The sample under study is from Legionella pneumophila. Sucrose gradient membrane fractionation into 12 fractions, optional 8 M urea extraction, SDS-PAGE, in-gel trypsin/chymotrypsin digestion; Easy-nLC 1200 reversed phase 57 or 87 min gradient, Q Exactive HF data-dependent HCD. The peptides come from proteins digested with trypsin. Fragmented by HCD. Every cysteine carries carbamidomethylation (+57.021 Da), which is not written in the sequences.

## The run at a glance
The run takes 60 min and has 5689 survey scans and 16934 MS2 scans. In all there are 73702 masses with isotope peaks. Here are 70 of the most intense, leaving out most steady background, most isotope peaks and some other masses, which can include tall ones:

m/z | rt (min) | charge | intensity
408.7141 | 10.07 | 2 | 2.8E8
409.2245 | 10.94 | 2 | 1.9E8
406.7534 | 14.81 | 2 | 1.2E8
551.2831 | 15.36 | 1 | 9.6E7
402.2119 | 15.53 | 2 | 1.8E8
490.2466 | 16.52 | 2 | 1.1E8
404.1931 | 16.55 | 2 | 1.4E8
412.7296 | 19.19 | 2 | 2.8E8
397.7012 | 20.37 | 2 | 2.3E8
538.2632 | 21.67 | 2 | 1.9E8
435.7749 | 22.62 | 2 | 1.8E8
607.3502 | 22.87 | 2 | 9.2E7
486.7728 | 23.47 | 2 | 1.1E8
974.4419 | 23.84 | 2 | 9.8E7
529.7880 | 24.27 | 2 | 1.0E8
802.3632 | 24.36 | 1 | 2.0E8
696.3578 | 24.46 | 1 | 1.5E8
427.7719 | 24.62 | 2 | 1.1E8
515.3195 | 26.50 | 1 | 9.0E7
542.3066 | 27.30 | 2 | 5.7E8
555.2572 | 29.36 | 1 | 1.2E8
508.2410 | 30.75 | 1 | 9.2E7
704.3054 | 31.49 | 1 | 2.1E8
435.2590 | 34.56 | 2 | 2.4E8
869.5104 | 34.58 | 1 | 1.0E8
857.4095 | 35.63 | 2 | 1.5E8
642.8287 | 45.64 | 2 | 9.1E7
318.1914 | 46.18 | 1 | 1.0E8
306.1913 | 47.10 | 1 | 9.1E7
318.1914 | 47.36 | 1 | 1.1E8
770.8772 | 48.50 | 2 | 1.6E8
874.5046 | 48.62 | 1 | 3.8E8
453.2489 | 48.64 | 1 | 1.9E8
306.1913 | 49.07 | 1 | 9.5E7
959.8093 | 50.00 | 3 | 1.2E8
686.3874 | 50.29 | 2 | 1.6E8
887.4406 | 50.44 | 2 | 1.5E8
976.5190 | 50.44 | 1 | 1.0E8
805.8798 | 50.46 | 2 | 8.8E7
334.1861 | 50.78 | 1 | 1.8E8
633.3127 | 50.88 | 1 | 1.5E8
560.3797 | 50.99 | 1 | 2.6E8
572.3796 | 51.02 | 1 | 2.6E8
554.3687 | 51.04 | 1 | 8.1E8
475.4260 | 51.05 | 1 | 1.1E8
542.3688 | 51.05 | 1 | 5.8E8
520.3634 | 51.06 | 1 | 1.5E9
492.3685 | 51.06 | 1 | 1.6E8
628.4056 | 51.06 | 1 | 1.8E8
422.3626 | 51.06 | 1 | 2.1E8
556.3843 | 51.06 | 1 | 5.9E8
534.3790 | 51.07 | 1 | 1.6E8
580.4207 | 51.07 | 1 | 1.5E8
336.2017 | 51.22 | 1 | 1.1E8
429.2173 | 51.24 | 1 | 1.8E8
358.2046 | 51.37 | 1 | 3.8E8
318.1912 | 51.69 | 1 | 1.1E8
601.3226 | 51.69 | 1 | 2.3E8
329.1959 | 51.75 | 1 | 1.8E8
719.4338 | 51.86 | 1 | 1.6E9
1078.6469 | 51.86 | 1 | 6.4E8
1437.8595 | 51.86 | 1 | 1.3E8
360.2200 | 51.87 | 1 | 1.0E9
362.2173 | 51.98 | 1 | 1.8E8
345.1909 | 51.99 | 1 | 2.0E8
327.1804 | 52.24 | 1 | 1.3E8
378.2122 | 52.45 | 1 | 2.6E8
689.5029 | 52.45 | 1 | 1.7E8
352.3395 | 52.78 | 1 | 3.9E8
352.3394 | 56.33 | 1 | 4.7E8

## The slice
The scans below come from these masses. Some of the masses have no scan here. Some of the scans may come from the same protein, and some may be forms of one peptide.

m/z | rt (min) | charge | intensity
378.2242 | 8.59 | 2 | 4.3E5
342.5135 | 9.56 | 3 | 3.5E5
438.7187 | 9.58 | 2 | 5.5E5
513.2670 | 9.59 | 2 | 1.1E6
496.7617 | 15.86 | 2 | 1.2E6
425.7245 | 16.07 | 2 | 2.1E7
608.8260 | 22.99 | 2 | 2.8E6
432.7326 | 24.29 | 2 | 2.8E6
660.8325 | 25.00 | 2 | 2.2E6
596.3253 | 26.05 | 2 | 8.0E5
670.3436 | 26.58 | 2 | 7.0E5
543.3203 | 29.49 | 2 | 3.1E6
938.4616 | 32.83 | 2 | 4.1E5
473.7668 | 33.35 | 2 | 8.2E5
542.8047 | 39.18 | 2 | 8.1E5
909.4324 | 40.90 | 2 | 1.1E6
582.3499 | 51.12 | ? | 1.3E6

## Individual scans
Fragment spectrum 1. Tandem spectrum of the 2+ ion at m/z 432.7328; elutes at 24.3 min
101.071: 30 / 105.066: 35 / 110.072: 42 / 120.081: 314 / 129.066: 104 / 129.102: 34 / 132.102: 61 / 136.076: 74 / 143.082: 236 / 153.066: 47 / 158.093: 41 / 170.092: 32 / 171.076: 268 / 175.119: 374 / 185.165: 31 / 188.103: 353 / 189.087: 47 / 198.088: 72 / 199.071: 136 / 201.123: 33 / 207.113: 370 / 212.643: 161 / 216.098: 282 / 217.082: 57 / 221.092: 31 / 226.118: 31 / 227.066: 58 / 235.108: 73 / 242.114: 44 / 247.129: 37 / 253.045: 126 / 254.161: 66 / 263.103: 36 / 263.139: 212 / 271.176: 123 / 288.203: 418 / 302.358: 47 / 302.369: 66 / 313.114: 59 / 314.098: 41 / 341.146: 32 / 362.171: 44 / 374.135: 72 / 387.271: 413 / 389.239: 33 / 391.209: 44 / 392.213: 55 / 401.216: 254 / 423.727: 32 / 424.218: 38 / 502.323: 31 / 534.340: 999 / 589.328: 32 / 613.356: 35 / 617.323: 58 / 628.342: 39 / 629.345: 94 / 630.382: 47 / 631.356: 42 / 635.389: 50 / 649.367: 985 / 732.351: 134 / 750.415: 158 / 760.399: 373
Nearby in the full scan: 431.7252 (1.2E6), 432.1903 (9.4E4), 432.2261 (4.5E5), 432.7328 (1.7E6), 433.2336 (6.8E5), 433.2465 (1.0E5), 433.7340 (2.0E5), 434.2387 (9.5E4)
Assignment: NTDFVLR 99%
Source protein: Alpha-L-glutamate ligase-like protein (JBJ86_11820, A0AAN5PKK7)
Assigned peaks:
120.08 → immonium F
158.09 → y1-NH3
175.12 → y1
188.10 → a2
189.09 → internal-TD-CO
198.09 → b2-H2O
199.07 → b2-NH3
216.10 → b2
217.08 → internal-TD
235.11 → internal-DF-CO
263.10 → internal-DF
271.18 → y2-NH3
288.20 → y2
313.11 → b3-H2O
314.10 → b3-NH3
362.17 → internal-DFV
387.27 → y3
423.73 → precursor-H2O^2
424.22 → precursor-NH3^2
534.34 → y4
631.36 → y5-H2O
649.37 → y5
750.42 → y6

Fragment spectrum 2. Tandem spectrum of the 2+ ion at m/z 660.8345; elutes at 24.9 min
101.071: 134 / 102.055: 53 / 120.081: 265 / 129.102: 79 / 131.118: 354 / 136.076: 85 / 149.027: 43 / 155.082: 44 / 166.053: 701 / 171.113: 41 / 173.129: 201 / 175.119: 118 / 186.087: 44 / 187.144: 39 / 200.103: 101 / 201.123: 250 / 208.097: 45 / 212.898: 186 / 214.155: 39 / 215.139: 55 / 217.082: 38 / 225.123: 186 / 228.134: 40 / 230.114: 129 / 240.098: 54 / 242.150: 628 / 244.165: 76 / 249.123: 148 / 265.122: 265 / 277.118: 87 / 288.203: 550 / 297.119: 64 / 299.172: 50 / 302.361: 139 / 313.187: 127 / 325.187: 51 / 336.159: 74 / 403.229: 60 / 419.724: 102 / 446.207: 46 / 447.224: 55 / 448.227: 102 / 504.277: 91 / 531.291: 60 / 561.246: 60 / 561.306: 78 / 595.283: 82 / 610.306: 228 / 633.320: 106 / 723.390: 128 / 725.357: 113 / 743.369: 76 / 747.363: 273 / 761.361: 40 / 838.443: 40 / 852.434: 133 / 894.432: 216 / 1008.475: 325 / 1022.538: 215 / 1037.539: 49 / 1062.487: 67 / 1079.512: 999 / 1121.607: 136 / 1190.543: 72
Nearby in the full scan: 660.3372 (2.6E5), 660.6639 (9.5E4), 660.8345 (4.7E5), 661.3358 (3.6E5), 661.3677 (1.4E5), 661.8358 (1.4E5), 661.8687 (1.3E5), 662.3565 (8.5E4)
Assignment: IQANFNETDLR 99%
Source protein: HlyD family secretion protein (JBK99_11025, A0AAN5Q2W6)
Assigned peaks:
101.07 → immonium Q
102.06 → immonium E
120.08 → immonium F
175.12 → y1
186.09 → internal-AN
200.10 → internal-QA
214.16 → a2
217.08 → internal-TD
225.12 → b2-NH3
242.15 → b2
288.20 → y2
313.19 → b3
403.23 → y3
504.28 → y4
595.28 → y10-H2O^2
633.32 → y5
747.36 → y6
894.43 → y7
1008.48 → y8
1062.49 → y9-NH3
1079.51 → y9
1190.54 → y10-NH3

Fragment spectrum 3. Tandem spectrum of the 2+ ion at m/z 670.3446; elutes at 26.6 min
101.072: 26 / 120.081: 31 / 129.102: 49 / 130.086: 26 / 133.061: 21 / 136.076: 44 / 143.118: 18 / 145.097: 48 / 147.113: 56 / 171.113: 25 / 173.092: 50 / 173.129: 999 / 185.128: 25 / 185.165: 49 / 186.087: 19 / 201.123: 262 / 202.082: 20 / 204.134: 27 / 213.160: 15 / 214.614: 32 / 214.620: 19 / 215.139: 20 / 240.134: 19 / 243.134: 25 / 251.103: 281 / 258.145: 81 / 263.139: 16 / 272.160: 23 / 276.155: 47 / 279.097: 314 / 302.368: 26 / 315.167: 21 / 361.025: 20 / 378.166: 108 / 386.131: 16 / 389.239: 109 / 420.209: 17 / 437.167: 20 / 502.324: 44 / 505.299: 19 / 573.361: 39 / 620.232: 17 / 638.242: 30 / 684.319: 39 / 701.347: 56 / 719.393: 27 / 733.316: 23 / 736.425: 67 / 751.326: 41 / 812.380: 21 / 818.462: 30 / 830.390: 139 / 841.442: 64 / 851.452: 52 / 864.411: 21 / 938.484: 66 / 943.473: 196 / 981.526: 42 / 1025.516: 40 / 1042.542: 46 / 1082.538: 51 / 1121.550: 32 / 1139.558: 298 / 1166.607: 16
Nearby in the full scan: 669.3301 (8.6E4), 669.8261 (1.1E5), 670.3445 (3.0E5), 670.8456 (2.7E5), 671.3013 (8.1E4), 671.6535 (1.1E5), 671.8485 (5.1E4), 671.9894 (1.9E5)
Assignment: SLGGSSDYAIIEK 99%
Source protein: Alpha-L-glutamate ligase-like protein (JBJ86_11820, A0AAN5PKK7)
Assigned peaks:
129.10 → y1-H2O
130.09 → y1-NH3
136.08 → immonium Y
143.12 → internal-LG-CO
147.11 → y1
171.11 → internal-LG
173.13 → a2
185.13 → internal-AI
201.12 → b2
202.08 → internal-GGS
215.14 → internal-IE-CO
240.13 → b3-H2O
243.13 → internal-IE
251.10 → internal-DY-CO
258.15 → b3
276.16 → y2
279.10 → internal-DY
315.17 → b4
389.24 → y3
437.17 → internal-SDYA
502.32 → y4
573.36 → y5
719.39 → y6-NH3
736.43 → y6
851.45 → y7
938.48 → y8
1025.52 → y9
1082.54 → y10
1121.55 → y11-H2O
1139.56 → y11

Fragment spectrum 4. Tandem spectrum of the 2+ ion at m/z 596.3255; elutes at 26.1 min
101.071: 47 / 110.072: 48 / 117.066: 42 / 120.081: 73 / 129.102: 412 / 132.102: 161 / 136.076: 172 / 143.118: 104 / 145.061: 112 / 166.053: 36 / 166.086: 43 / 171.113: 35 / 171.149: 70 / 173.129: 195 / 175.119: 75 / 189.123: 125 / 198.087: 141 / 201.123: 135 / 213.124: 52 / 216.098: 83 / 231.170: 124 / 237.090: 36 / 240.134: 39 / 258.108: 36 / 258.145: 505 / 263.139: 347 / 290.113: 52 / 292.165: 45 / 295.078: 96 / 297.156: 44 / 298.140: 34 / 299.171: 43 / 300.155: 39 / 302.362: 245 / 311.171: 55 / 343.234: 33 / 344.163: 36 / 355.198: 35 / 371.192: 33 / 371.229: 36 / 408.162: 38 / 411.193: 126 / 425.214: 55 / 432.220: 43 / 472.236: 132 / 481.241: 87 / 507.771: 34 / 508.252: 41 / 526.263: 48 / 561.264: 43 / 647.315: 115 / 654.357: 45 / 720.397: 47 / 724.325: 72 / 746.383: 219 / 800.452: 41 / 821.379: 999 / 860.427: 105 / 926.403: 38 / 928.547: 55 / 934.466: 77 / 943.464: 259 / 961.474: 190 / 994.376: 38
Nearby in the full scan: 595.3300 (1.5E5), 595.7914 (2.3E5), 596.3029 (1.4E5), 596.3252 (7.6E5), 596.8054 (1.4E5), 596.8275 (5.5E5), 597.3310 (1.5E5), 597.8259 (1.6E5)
Assignment: GSYKPNVNTVL 99%
Source protein: Porin family protein (JBJ86_13455, A0AAN5T1Q9)
Assigned peaks:
117.07 → a2
132.10 → y1
136.08 → immonium Y
145.06 → b2
231.17 → y2
290.11 → b3-H2O
311.17 → internal-PNV
425.21 → internal-PNVN
472.24 → b9-H2O^2
481.24 → b9^2
526.26 → internal-PNVNT
647.32 → b6
746.38 → b7
860.43 → b8
943.46 → b9-H2O
961.47 → b9

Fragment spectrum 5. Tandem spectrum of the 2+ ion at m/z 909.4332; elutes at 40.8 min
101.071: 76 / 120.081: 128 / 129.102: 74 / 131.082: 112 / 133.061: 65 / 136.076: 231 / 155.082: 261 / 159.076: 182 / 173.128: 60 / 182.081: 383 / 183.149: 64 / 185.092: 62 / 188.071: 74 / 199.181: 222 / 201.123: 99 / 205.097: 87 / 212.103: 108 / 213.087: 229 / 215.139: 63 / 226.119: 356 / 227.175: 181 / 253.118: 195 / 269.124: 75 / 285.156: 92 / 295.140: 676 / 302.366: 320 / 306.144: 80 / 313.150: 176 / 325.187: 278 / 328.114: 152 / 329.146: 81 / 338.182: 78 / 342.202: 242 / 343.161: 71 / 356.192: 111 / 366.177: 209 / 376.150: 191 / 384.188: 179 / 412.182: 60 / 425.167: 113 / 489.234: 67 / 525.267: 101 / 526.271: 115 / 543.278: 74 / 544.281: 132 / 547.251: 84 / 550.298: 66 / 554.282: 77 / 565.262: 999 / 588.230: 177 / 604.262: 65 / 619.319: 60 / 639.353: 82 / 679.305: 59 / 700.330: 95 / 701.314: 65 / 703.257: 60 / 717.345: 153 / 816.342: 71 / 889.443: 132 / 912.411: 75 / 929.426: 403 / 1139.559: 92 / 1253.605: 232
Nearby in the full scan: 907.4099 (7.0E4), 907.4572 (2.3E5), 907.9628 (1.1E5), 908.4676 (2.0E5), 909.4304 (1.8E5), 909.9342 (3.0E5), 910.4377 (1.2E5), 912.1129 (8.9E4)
Assignment: ILDPDPDYPLNPGASAY 99%
Source protein: HlyD family secretion protein (JBK99_11025, A0AAN5Q2W6)
Assigned peaks:
136.08 → immonium Y
182.08 → y1
199.18 → a2
226.12 → internal-PGA
227.18 → b2
253.12 → y2
269.12 → internal-NPG
313.15 → internal-PGAS
325.19 → internal-PLN
328.11 → internal-DPD
342.20 → b3
376.15 → internal-PDY
384.19 → internal-PGASA
425.17 → internal-DPDP
489.23 → internal-DYPL
547.25 → y6-H2O
550.30 → internal-PLNPGA
554.28 → b5
565.26 → y6
588.23 → internal-PDPDY
679.31 → y7
700.33 → internal-PDYPLN
889.44 → y9
929.43 → b8
1139.56 → b10
1253.61 → b11

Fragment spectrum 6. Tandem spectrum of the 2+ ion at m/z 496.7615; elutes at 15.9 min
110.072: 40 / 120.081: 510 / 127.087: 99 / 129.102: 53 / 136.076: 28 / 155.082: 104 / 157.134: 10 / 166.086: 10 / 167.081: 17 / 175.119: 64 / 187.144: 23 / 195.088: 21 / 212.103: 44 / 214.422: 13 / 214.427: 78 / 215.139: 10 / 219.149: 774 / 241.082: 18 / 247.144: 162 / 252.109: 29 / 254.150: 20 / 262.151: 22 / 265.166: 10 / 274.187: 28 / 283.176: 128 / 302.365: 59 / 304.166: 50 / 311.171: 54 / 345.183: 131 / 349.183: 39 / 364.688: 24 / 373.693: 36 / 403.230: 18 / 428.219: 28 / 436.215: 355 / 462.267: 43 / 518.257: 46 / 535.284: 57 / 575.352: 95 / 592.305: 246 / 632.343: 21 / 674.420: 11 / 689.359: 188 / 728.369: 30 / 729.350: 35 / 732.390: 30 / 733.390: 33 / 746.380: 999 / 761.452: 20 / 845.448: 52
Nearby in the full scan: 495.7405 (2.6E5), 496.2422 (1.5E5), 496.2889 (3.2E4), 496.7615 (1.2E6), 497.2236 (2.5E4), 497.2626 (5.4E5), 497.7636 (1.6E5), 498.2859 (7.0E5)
Assignment: FVGPGVSSSR 99%
Source protein: Porin family protein (JBJ86_13455, A0AAN5T1Q9)
Assigned peaks:
120.08 → immonium F
127.09 → internal-GP-CO
155.08 → internal-GP
175.12 → y1
212.10 → internal-GPG
219.15 → a2
247.14 → b2
254.15 → internal-VGP
262.15 → y2
304.17 → b3
311.17 → internal-VGPG
345.18 → y7^2
349.18 → y3
364.69 → y8-H2O^2
373.69 → y8^2
436.22 → y4
518.26 → y5-NH3
535.28 → y5
592.31 → y6
689.36 → y7
728.37 → y8-H2O
729.35 → y8-NH3
746.38 → y8
845.45 → y9

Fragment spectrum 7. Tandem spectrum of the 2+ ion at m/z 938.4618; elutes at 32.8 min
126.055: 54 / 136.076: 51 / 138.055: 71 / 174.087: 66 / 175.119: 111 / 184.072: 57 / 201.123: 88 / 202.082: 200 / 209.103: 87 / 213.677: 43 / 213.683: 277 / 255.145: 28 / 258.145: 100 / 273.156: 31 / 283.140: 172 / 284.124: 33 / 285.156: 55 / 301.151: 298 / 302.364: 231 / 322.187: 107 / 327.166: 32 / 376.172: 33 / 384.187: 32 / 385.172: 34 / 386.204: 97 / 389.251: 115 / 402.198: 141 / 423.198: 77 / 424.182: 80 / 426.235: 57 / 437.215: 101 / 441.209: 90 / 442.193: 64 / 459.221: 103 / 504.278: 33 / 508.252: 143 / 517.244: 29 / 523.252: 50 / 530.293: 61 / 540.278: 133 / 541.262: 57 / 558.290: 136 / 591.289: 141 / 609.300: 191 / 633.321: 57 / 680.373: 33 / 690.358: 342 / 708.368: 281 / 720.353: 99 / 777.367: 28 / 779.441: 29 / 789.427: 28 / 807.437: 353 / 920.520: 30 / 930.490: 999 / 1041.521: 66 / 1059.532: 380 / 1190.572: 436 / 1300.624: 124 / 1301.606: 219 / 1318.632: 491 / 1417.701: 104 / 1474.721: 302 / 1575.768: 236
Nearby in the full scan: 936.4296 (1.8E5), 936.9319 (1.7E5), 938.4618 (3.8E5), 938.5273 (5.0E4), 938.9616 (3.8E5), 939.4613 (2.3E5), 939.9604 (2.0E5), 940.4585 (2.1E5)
Assignment: NSVTGVQMEPLSEDTLR 99%
Source protein: Porin family protein (JBJ86_13455, A0AAN5T1Q9)
Assigned peaks:
174.09 → a2
175.12 → y1
184.07 → b2-H2O
201.12 → internal-VT
202.08 → b2
258.15 → internal-VTG
273.16 → a3
283.14 → b3-H2O
284.12 → b3-NH3
285.16 → internal-GVQ
301.15 → b3
384.19 → b4-H2O
385.17 → b4-NH3
386.20 → internal-TGVQ
389.25 → y3
402.20 → b4
441.21 → b5-H2O
442.19 → b5-NH3
459.22 → b5
504.28 → y4
530.29 → a6
540.28 → b6-H2O
541.26 → b6-NH3
558.29 → b6
633.32 → y5
720.35 → y6
930.49 → y8
1041.52 → y9-H2O
1059.53 → y9
1190.57 → y10
1300.62 → y11-H2O
1301.61 → y11-NH3
1318.63 → y11
1417.70 → y12
1474.72 → y13
1575.77 → y14

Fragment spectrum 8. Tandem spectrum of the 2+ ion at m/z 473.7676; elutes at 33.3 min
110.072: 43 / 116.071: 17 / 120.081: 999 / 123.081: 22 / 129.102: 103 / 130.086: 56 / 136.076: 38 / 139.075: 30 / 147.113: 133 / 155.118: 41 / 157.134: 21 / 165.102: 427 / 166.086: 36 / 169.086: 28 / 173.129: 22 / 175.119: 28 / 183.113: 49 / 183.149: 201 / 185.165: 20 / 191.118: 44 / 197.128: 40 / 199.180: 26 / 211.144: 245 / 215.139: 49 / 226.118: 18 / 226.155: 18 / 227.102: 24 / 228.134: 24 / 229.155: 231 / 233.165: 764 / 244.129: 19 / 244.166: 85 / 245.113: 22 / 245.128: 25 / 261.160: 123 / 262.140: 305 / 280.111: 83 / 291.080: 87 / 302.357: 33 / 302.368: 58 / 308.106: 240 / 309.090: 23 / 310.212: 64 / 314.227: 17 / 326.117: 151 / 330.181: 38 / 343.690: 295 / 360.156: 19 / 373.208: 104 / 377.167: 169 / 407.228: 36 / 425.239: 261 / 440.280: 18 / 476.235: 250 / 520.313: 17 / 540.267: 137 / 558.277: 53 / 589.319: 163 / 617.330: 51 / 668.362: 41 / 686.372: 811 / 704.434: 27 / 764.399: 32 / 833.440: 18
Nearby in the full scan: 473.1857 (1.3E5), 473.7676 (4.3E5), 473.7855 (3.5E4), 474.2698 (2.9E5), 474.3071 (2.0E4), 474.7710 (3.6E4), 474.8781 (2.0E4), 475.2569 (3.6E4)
Assignment: LFPLVDDK 99%
Source protein: Alpha-L-glutamate ligase-like protein (JBJ86_11820, A0AAN5PKK7)
Assigned peaks:
120.08 → immonium F
129.10 → y1-H2O
130.09 → y1-NH3
147.11 → y1
183.15 → internal-PL-CO
211.14 → internal-PL
233.17 → a2
244.13 → y2-H2O
245.11 → y2-NH3
245.13 → internal-FP
261.16 → b2
262.14 → y2
310.21 → internal-PLV
343.69 → y6^2
377.17 → y3
425.24 → internal-PLVD
476.24 → y4
540.27 → internal-PLVDD
589.32 → y5
668.36 → y6-H2O
686.37 → y6
833.44 → y7

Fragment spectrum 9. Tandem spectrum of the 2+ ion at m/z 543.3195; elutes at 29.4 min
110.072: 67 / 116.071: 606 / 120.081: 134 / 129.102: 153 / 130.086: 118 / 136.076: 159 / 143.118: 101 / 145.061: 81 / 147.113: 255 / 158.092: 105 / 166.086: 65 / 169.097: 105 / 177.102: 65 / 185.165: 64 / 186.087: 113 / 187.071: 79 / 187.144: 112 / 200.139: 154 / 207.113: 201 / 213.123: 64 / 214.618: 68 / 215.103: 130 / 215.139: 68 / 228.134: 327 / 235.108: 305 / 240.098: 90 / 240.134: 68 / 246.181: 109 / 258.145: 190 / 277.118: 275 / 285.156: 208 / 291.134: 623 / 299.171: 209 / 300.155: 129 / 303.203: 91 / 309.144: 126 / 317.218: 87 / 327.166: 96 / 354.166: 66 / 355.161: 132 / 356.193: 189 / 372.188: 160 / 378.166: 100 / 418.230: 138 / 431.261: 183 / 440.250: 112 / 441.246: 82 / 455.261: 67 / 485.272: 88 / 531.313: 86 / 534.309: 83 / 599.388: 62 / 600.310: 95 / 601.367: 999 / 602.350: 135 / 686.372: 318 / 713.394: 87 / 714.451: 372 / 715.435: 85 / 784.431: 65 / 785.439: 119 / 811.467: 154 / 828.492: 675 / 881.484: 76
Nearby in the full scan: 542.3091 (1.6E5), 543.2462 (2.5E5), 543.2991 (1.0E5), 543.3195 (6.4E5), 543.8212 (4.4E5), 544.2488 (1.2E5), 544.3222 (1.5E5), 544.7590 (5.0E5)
Assignment: SGINLGINAVK 99%
Source protein: Porin family protein (JBJ86_13455, A0AAN5T1Q9)
Assigned peaks:
129.10 → y1-H2O
130.09 → y1-NH3
145.06 → b2
147.11 → y1
240.13 → b3-H2O
246.18 → y2
258.15 → b3
285.16 → internal-GIN
299.17 → internal-INA
317.22 → y3
355.16 → b4-NH3
356.19 → internal-GINA
372.19 → b4
431.26 → y4
485.27 → b5
534.31 → precursor-H2O^2
601.37 → y6
714.45 → y7
811.47 → y8-NH3
828.49 → y8

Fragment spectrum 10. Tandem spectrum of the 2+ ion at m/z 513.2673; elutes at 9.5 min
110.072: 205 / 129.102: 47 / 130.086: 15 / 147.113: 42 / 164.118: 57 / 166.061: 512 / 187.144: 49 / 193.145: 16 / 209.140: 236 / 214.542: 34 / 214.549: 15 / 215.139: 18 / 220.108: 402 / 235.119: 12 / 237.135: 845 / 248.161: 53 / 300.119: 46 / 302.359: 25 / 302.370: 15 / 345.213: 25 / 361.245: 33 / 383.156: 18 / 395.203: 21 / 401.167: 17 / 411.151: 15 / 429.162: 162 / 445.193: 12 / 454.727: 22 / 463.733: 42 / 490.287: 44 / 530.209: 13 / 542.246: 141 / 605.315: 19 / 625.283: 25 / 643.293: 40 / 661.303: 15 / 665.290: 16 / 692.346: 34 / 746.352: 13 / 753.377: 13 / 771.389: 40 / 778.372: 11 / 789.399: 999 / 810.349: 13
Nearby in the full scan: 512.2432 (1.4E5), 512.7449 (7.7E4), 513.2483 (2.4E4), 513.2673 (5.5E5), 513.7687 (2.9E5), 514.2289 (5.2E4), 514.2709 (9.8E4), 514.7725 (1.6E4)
Assignment: VHPSDEITK 99%
Source protein: Porin family protein (JBJ86_13455, A0AAN5T1Q9)
Assigned peaks:
110.07 → immonium H
129.10 → y1-H2O
130.09 → y1-NH3
147.11 → y1
187.14 → internal-IT-CO
209.14 → a2
215.14 → internal-IT
235.12 → internal-HP
237.14 → b2
248.16 → y2
300.12 → internal-PSD
361.25 → y3
395.20 → y7^2
429.16 → internal-PSDE
445.19 → internal-SDEI
454.73 → y8-H2O^2
463.73 → y8^2
490.29 → y4
542.25 → internal-PSDEI
605.32 → y5
643.29 → internal-PSDEIT
665.29 → b6
692.35 → y6
771.39 → y7-H2O
778.37 → b7
789.40 → y7

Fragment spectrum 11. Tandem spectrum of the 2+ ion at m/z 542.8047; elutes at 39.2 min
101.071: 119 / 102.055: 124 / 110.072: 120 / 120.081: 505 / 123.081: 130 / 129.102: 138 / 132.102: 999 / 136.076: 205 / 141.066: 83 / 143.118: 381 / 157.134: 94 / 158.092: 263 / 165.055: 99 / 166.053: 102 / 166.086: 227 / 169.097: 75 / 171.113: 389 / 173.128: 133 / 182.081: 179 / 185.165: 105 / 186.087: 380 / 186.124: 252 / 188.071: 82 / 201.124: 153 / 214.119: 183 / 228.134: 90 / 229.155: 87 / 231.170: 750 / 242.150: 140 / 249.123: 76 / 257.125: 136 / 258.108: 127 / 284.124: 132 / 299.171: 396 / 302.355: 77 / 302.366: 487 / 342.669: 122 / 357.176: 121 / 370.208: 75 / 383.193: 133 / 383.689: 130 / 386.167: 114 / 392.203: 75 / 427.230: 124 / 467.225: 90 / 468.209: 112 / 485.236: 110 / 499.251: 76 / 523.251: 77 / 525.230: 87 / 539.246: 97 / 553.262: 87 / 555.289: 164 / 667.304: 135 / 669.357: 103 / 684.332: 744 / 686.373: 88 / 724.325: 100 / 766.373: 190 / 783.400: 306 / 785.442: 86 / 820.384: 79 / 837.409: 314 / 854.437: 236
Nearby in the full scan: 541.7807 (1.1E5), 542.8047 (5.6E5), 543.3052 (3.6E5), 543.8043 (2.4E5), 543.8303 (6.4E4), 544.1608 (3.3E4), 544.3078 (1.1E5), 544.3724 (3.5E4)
Assignment: NALQQEVAVL 99%
Source protein: HlyD family secretion protein (JBK99_11025, A0AAN5Q2W6)
Assigned peaks:
101.07 → immonium Q
102.06 → immonium E
132.10 → y1
143.12 → internal-VA-CO
158.09 → a2
171.11 → internal-VA
186.09 → b2
231.17 → y2
242.15 → internal-LQ
257.13 → internal-QQ
258.11 → internal-QE
299.17 → b3
357.18 → internal-QEV
370.21 → internal-LQQ
386.17 → internal-QQE
427.23 → b4
485.24 → internal-QQEV
499.25 → internal-LQQE
555.29 → b5
667.30 → b6-NH3
684.33 → b6
766.37 → b7-NH3
783.40 → b7
837.41 → b8-NH3
854.44 → b8

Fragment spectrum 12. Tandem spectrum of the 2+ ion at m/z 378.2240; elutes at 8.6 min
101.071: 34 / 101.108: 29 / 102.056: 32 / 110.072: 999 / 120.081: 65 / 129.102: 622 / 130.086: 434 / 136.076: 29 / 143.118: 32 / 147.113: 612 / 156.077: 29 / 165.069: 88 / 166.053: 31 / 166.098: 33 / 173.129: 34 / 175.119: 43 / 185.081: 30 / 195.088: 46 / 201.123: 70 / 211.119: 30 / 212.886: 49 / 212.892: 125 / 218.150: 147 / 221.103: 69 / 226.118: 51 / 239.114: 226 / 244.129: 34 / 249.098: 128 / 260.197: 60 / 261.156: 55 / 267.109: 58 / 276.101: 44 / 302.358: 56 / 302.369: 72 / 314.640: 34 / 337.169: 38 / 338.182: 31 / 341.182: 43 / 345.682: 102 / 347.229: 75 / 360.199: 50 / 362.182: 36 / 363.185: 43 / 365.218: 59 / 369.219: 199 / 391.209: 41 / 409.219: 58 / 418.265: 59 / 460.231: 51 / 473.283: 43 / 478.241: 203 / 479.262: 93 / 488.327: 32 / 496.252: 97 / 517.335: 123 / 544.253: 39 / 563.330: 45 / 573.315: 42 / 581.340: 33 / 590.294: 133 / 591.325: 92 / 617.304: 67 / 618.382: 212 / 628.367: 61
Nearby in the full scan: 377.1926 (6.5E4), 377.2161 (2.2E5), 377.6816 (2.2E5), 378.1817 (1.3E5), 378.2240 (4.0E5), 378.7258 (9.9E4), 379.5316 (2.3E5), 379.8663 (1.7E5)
Assignment: HTVASLK 99%
Source protein: HlyD family secretion protein (JBK99_11025, A0AAN5Q2W6)
Assigned peaks:
101.11 → immonium K
110.07 → immonium H
129.10 → y1-H2O
130.09 → y1-NH3
147.11 → y1
201.12 → y4-NH3^2
211.12 → a2
221.10 → b2-H2O
239.11 → b2
260.20 → y2
338.18 → b3
347.23 → y3
369.22 → precursor-H2O^2
391.21 → b4-H2O
409.22 → b4
418.27 → y4
478.24 → b5-H2O
496.25 → b5
517.34 → y5
591.33 → b6-H2O
618.38 → y6

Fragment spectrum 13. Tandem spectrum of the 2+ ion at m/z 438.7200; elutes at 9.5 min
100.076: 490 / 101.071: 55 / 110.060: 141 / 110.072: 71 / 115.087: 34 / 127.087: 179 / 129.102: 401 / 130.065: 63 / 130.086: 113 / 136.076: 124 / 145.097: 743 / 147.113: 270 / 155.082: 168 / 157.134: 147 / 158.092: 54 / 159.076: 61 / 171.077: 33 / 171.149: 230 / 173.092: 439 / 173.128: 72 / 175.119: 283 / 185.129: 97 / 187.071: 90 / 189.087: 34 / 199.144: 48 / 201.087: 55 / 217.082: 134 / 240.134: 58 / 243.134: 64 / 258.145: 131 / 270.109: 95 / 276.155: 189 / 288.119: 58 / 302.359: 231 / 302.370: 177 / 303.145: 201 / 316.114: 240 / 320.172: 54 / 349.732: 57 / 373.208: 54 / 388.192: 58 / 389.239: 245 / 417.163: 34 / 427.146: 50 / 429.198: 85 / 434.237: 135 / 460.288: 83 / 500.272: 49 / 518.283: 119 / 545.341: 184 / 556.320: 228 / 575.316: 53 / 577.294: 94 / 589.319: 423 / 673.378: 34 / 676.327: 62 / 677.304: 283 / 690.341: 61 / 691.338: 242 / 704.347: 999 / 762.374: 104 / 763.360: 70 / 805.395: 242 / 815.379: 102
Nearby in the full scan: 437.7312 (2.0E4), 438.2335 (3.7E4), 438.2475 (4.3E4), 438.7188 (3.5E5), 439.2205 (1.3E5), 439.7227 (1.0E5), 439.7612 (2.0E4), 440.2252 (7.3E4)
Assignment: ATDAELEK 99%
Source protein: HlyD family secretion protein (JBK99_11025, A0AAN5Q2W6)
Assigned peaks:
129.10 → y1-H2O
130.09 → y1-NH3
145.10 → a2
147.11 → y1
155.08 → b2-H2O
159.08 → internal-DA-CO
173.09 → b2
187.07 → internal-DA
189.09 → internal-TD-CO
201.09 → internal-AE
217.08 → internal-TD
243.13 → internal-EL
258.15 → y2-H2O
270.11 → b3-H2O
276.16 → y2
288.12 → b3
316.11 → internal-DAE
389.24 → y3
417.16 → internal-TDAE
429.20 → internal-DAEL
500.27 → y4-H2O
518.28 → y4
589.32 → y5
704.35 → y6
805.40 → y7

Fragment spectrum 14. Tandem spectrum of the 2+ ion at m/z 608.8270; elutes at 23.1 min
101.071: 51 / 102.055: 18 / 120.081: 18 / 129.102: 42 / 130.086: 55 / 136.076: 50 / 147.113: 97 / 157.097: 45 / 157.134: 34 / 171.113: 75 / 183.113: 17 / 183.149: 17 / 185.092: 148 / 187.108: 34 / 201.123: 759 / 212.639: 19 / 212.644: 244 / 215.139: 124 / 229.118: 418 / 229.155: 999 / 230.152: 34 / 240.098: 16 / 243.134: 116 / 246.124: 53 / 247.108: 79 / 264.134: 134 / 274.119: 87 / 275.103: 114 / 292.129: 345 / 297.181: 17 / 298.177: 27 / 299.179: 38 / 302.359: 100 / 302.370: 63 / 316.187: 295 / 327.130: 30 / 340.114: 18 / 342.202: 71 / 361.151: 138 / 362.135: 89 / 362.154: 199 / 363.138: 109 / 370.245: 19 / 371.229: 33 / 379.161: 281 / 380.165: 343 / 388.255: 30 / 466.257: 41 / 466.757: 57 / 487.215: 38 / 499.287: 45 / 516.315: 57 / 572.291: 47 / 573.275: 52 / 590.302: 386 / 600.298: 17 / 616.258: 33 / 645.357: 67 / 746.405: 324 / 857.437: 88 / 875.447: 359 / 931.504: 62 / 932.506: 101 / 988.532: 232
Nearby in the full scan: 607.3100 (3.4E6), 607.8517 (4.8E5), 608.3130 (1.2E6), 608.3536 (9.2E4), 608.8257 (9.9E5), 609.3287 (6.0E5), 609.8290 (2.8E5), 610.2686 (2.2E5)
Assignment: DIIETEQQIK 99%
Source protein: Alpha-L-glutamate ligase-like protein (JBJ86_11820, A0AAN5PKK7)
Assigned peaks:
101.07 → immonium Q
102.06 → immonium E
129.10 → y1-H2O
130.09 → y1-NH3
147.11 → y1
201.12 → a2
229.12 → b2
342.20 → b3
370.25 → y3-H2O
371.23 → y3-NH3
388.26 → y3
487.22 → internal-TEQQ
499.29 → y4-NH3
516.32 → y4
572.29 → b5
645.36 → y5
746.41 → y6
857.44 → y7-H2O
875.45 → y7
988.53 → y8

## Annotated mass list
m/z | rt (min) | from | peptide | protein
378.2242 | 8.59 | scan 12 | HTVASLK | HlyD family secretion protein (A0AAN5Q2W6)
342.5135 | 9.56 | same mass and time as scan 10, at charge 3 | VHPSDEITK | Porin family protein (A0AAN5T1Q9)
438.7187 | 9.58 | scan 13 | ATDAELEK | HlyD family secretion protein (A0AAN5Q2W6)
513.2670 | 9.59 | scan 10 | VHPSDEITK | Porin family protein (A0AAN5T1Q9)
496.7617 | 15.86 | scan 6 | FVGPGVSSSR | Porin family protein (A0AAN5T1Q9)
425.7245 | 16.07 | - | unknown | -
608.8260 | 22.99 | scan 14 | DIIETEQQIK | Alpha-L-glutamate ligase-like protein (A0AAN5PKK7)
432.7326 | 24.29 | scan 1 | NTDFVLR | Alpha-L-glutamate ligase-like protein (A0AAN5PKK7)
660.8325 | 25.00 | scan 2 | IQANFNETDLR | HlyD family secretion protein (A0AAN5Q2W6)
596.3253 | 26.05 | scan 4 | GSYKPNVNTVL | Porin family protein (A0AAN5T1Q9)
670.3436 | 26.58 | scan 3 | SLGGSSDYAIIEK | Alpha-L-glutamate ligase-like protein (A0AAN5PKK7)
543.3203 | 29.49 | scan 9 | SGINLGINAVK | Porin family protein (A0AAN5T1Q9)
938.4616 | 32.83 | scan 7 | NSVTGVQMEPLSEDTLR | Porin family protein (A0AAN5T1Q9)
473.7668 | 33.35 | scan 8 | LFPLVDDK | Alpha-L-glutamate ligase-like protein (A0AAN5PKK7)
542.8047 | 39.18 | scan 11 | NALQQEVAVL | HlyD family secretion protein (A0AAN5Q2W6)
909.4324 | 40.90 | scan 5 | ILDPDPDYPLNPGASAY | HlyD family secretion protein (A0AAN5Q2W6)
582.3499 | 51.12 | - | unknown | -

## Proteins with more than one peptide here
- Scans 1, 3, 8 and 14: 4 peptides of Alpha-L-glutamate ligase-like protein (JBJ86_11820, A0AAN5PKK7). These scans cover residues 20-26, 32-39, 58-67 and 129-141 of its 315 residues.
- Scans 2, 5, 11, 12 and 13: 5 peptides of HlyD family secretion protein (JBK99_11025, A0AAN5Q2W6). These scans cover residues 140-147, 184-193, 202-208, 259-269 and 334-350 of its 357 residues.
- Scans 4, 6, 7, 9 and 10: 5 peptides of Porin family protein (JBJ86_13455, A0AAN5T1Q9). These scans cover residues 24-34, 131-140, 191-218 and 223-231 of its 233 residues.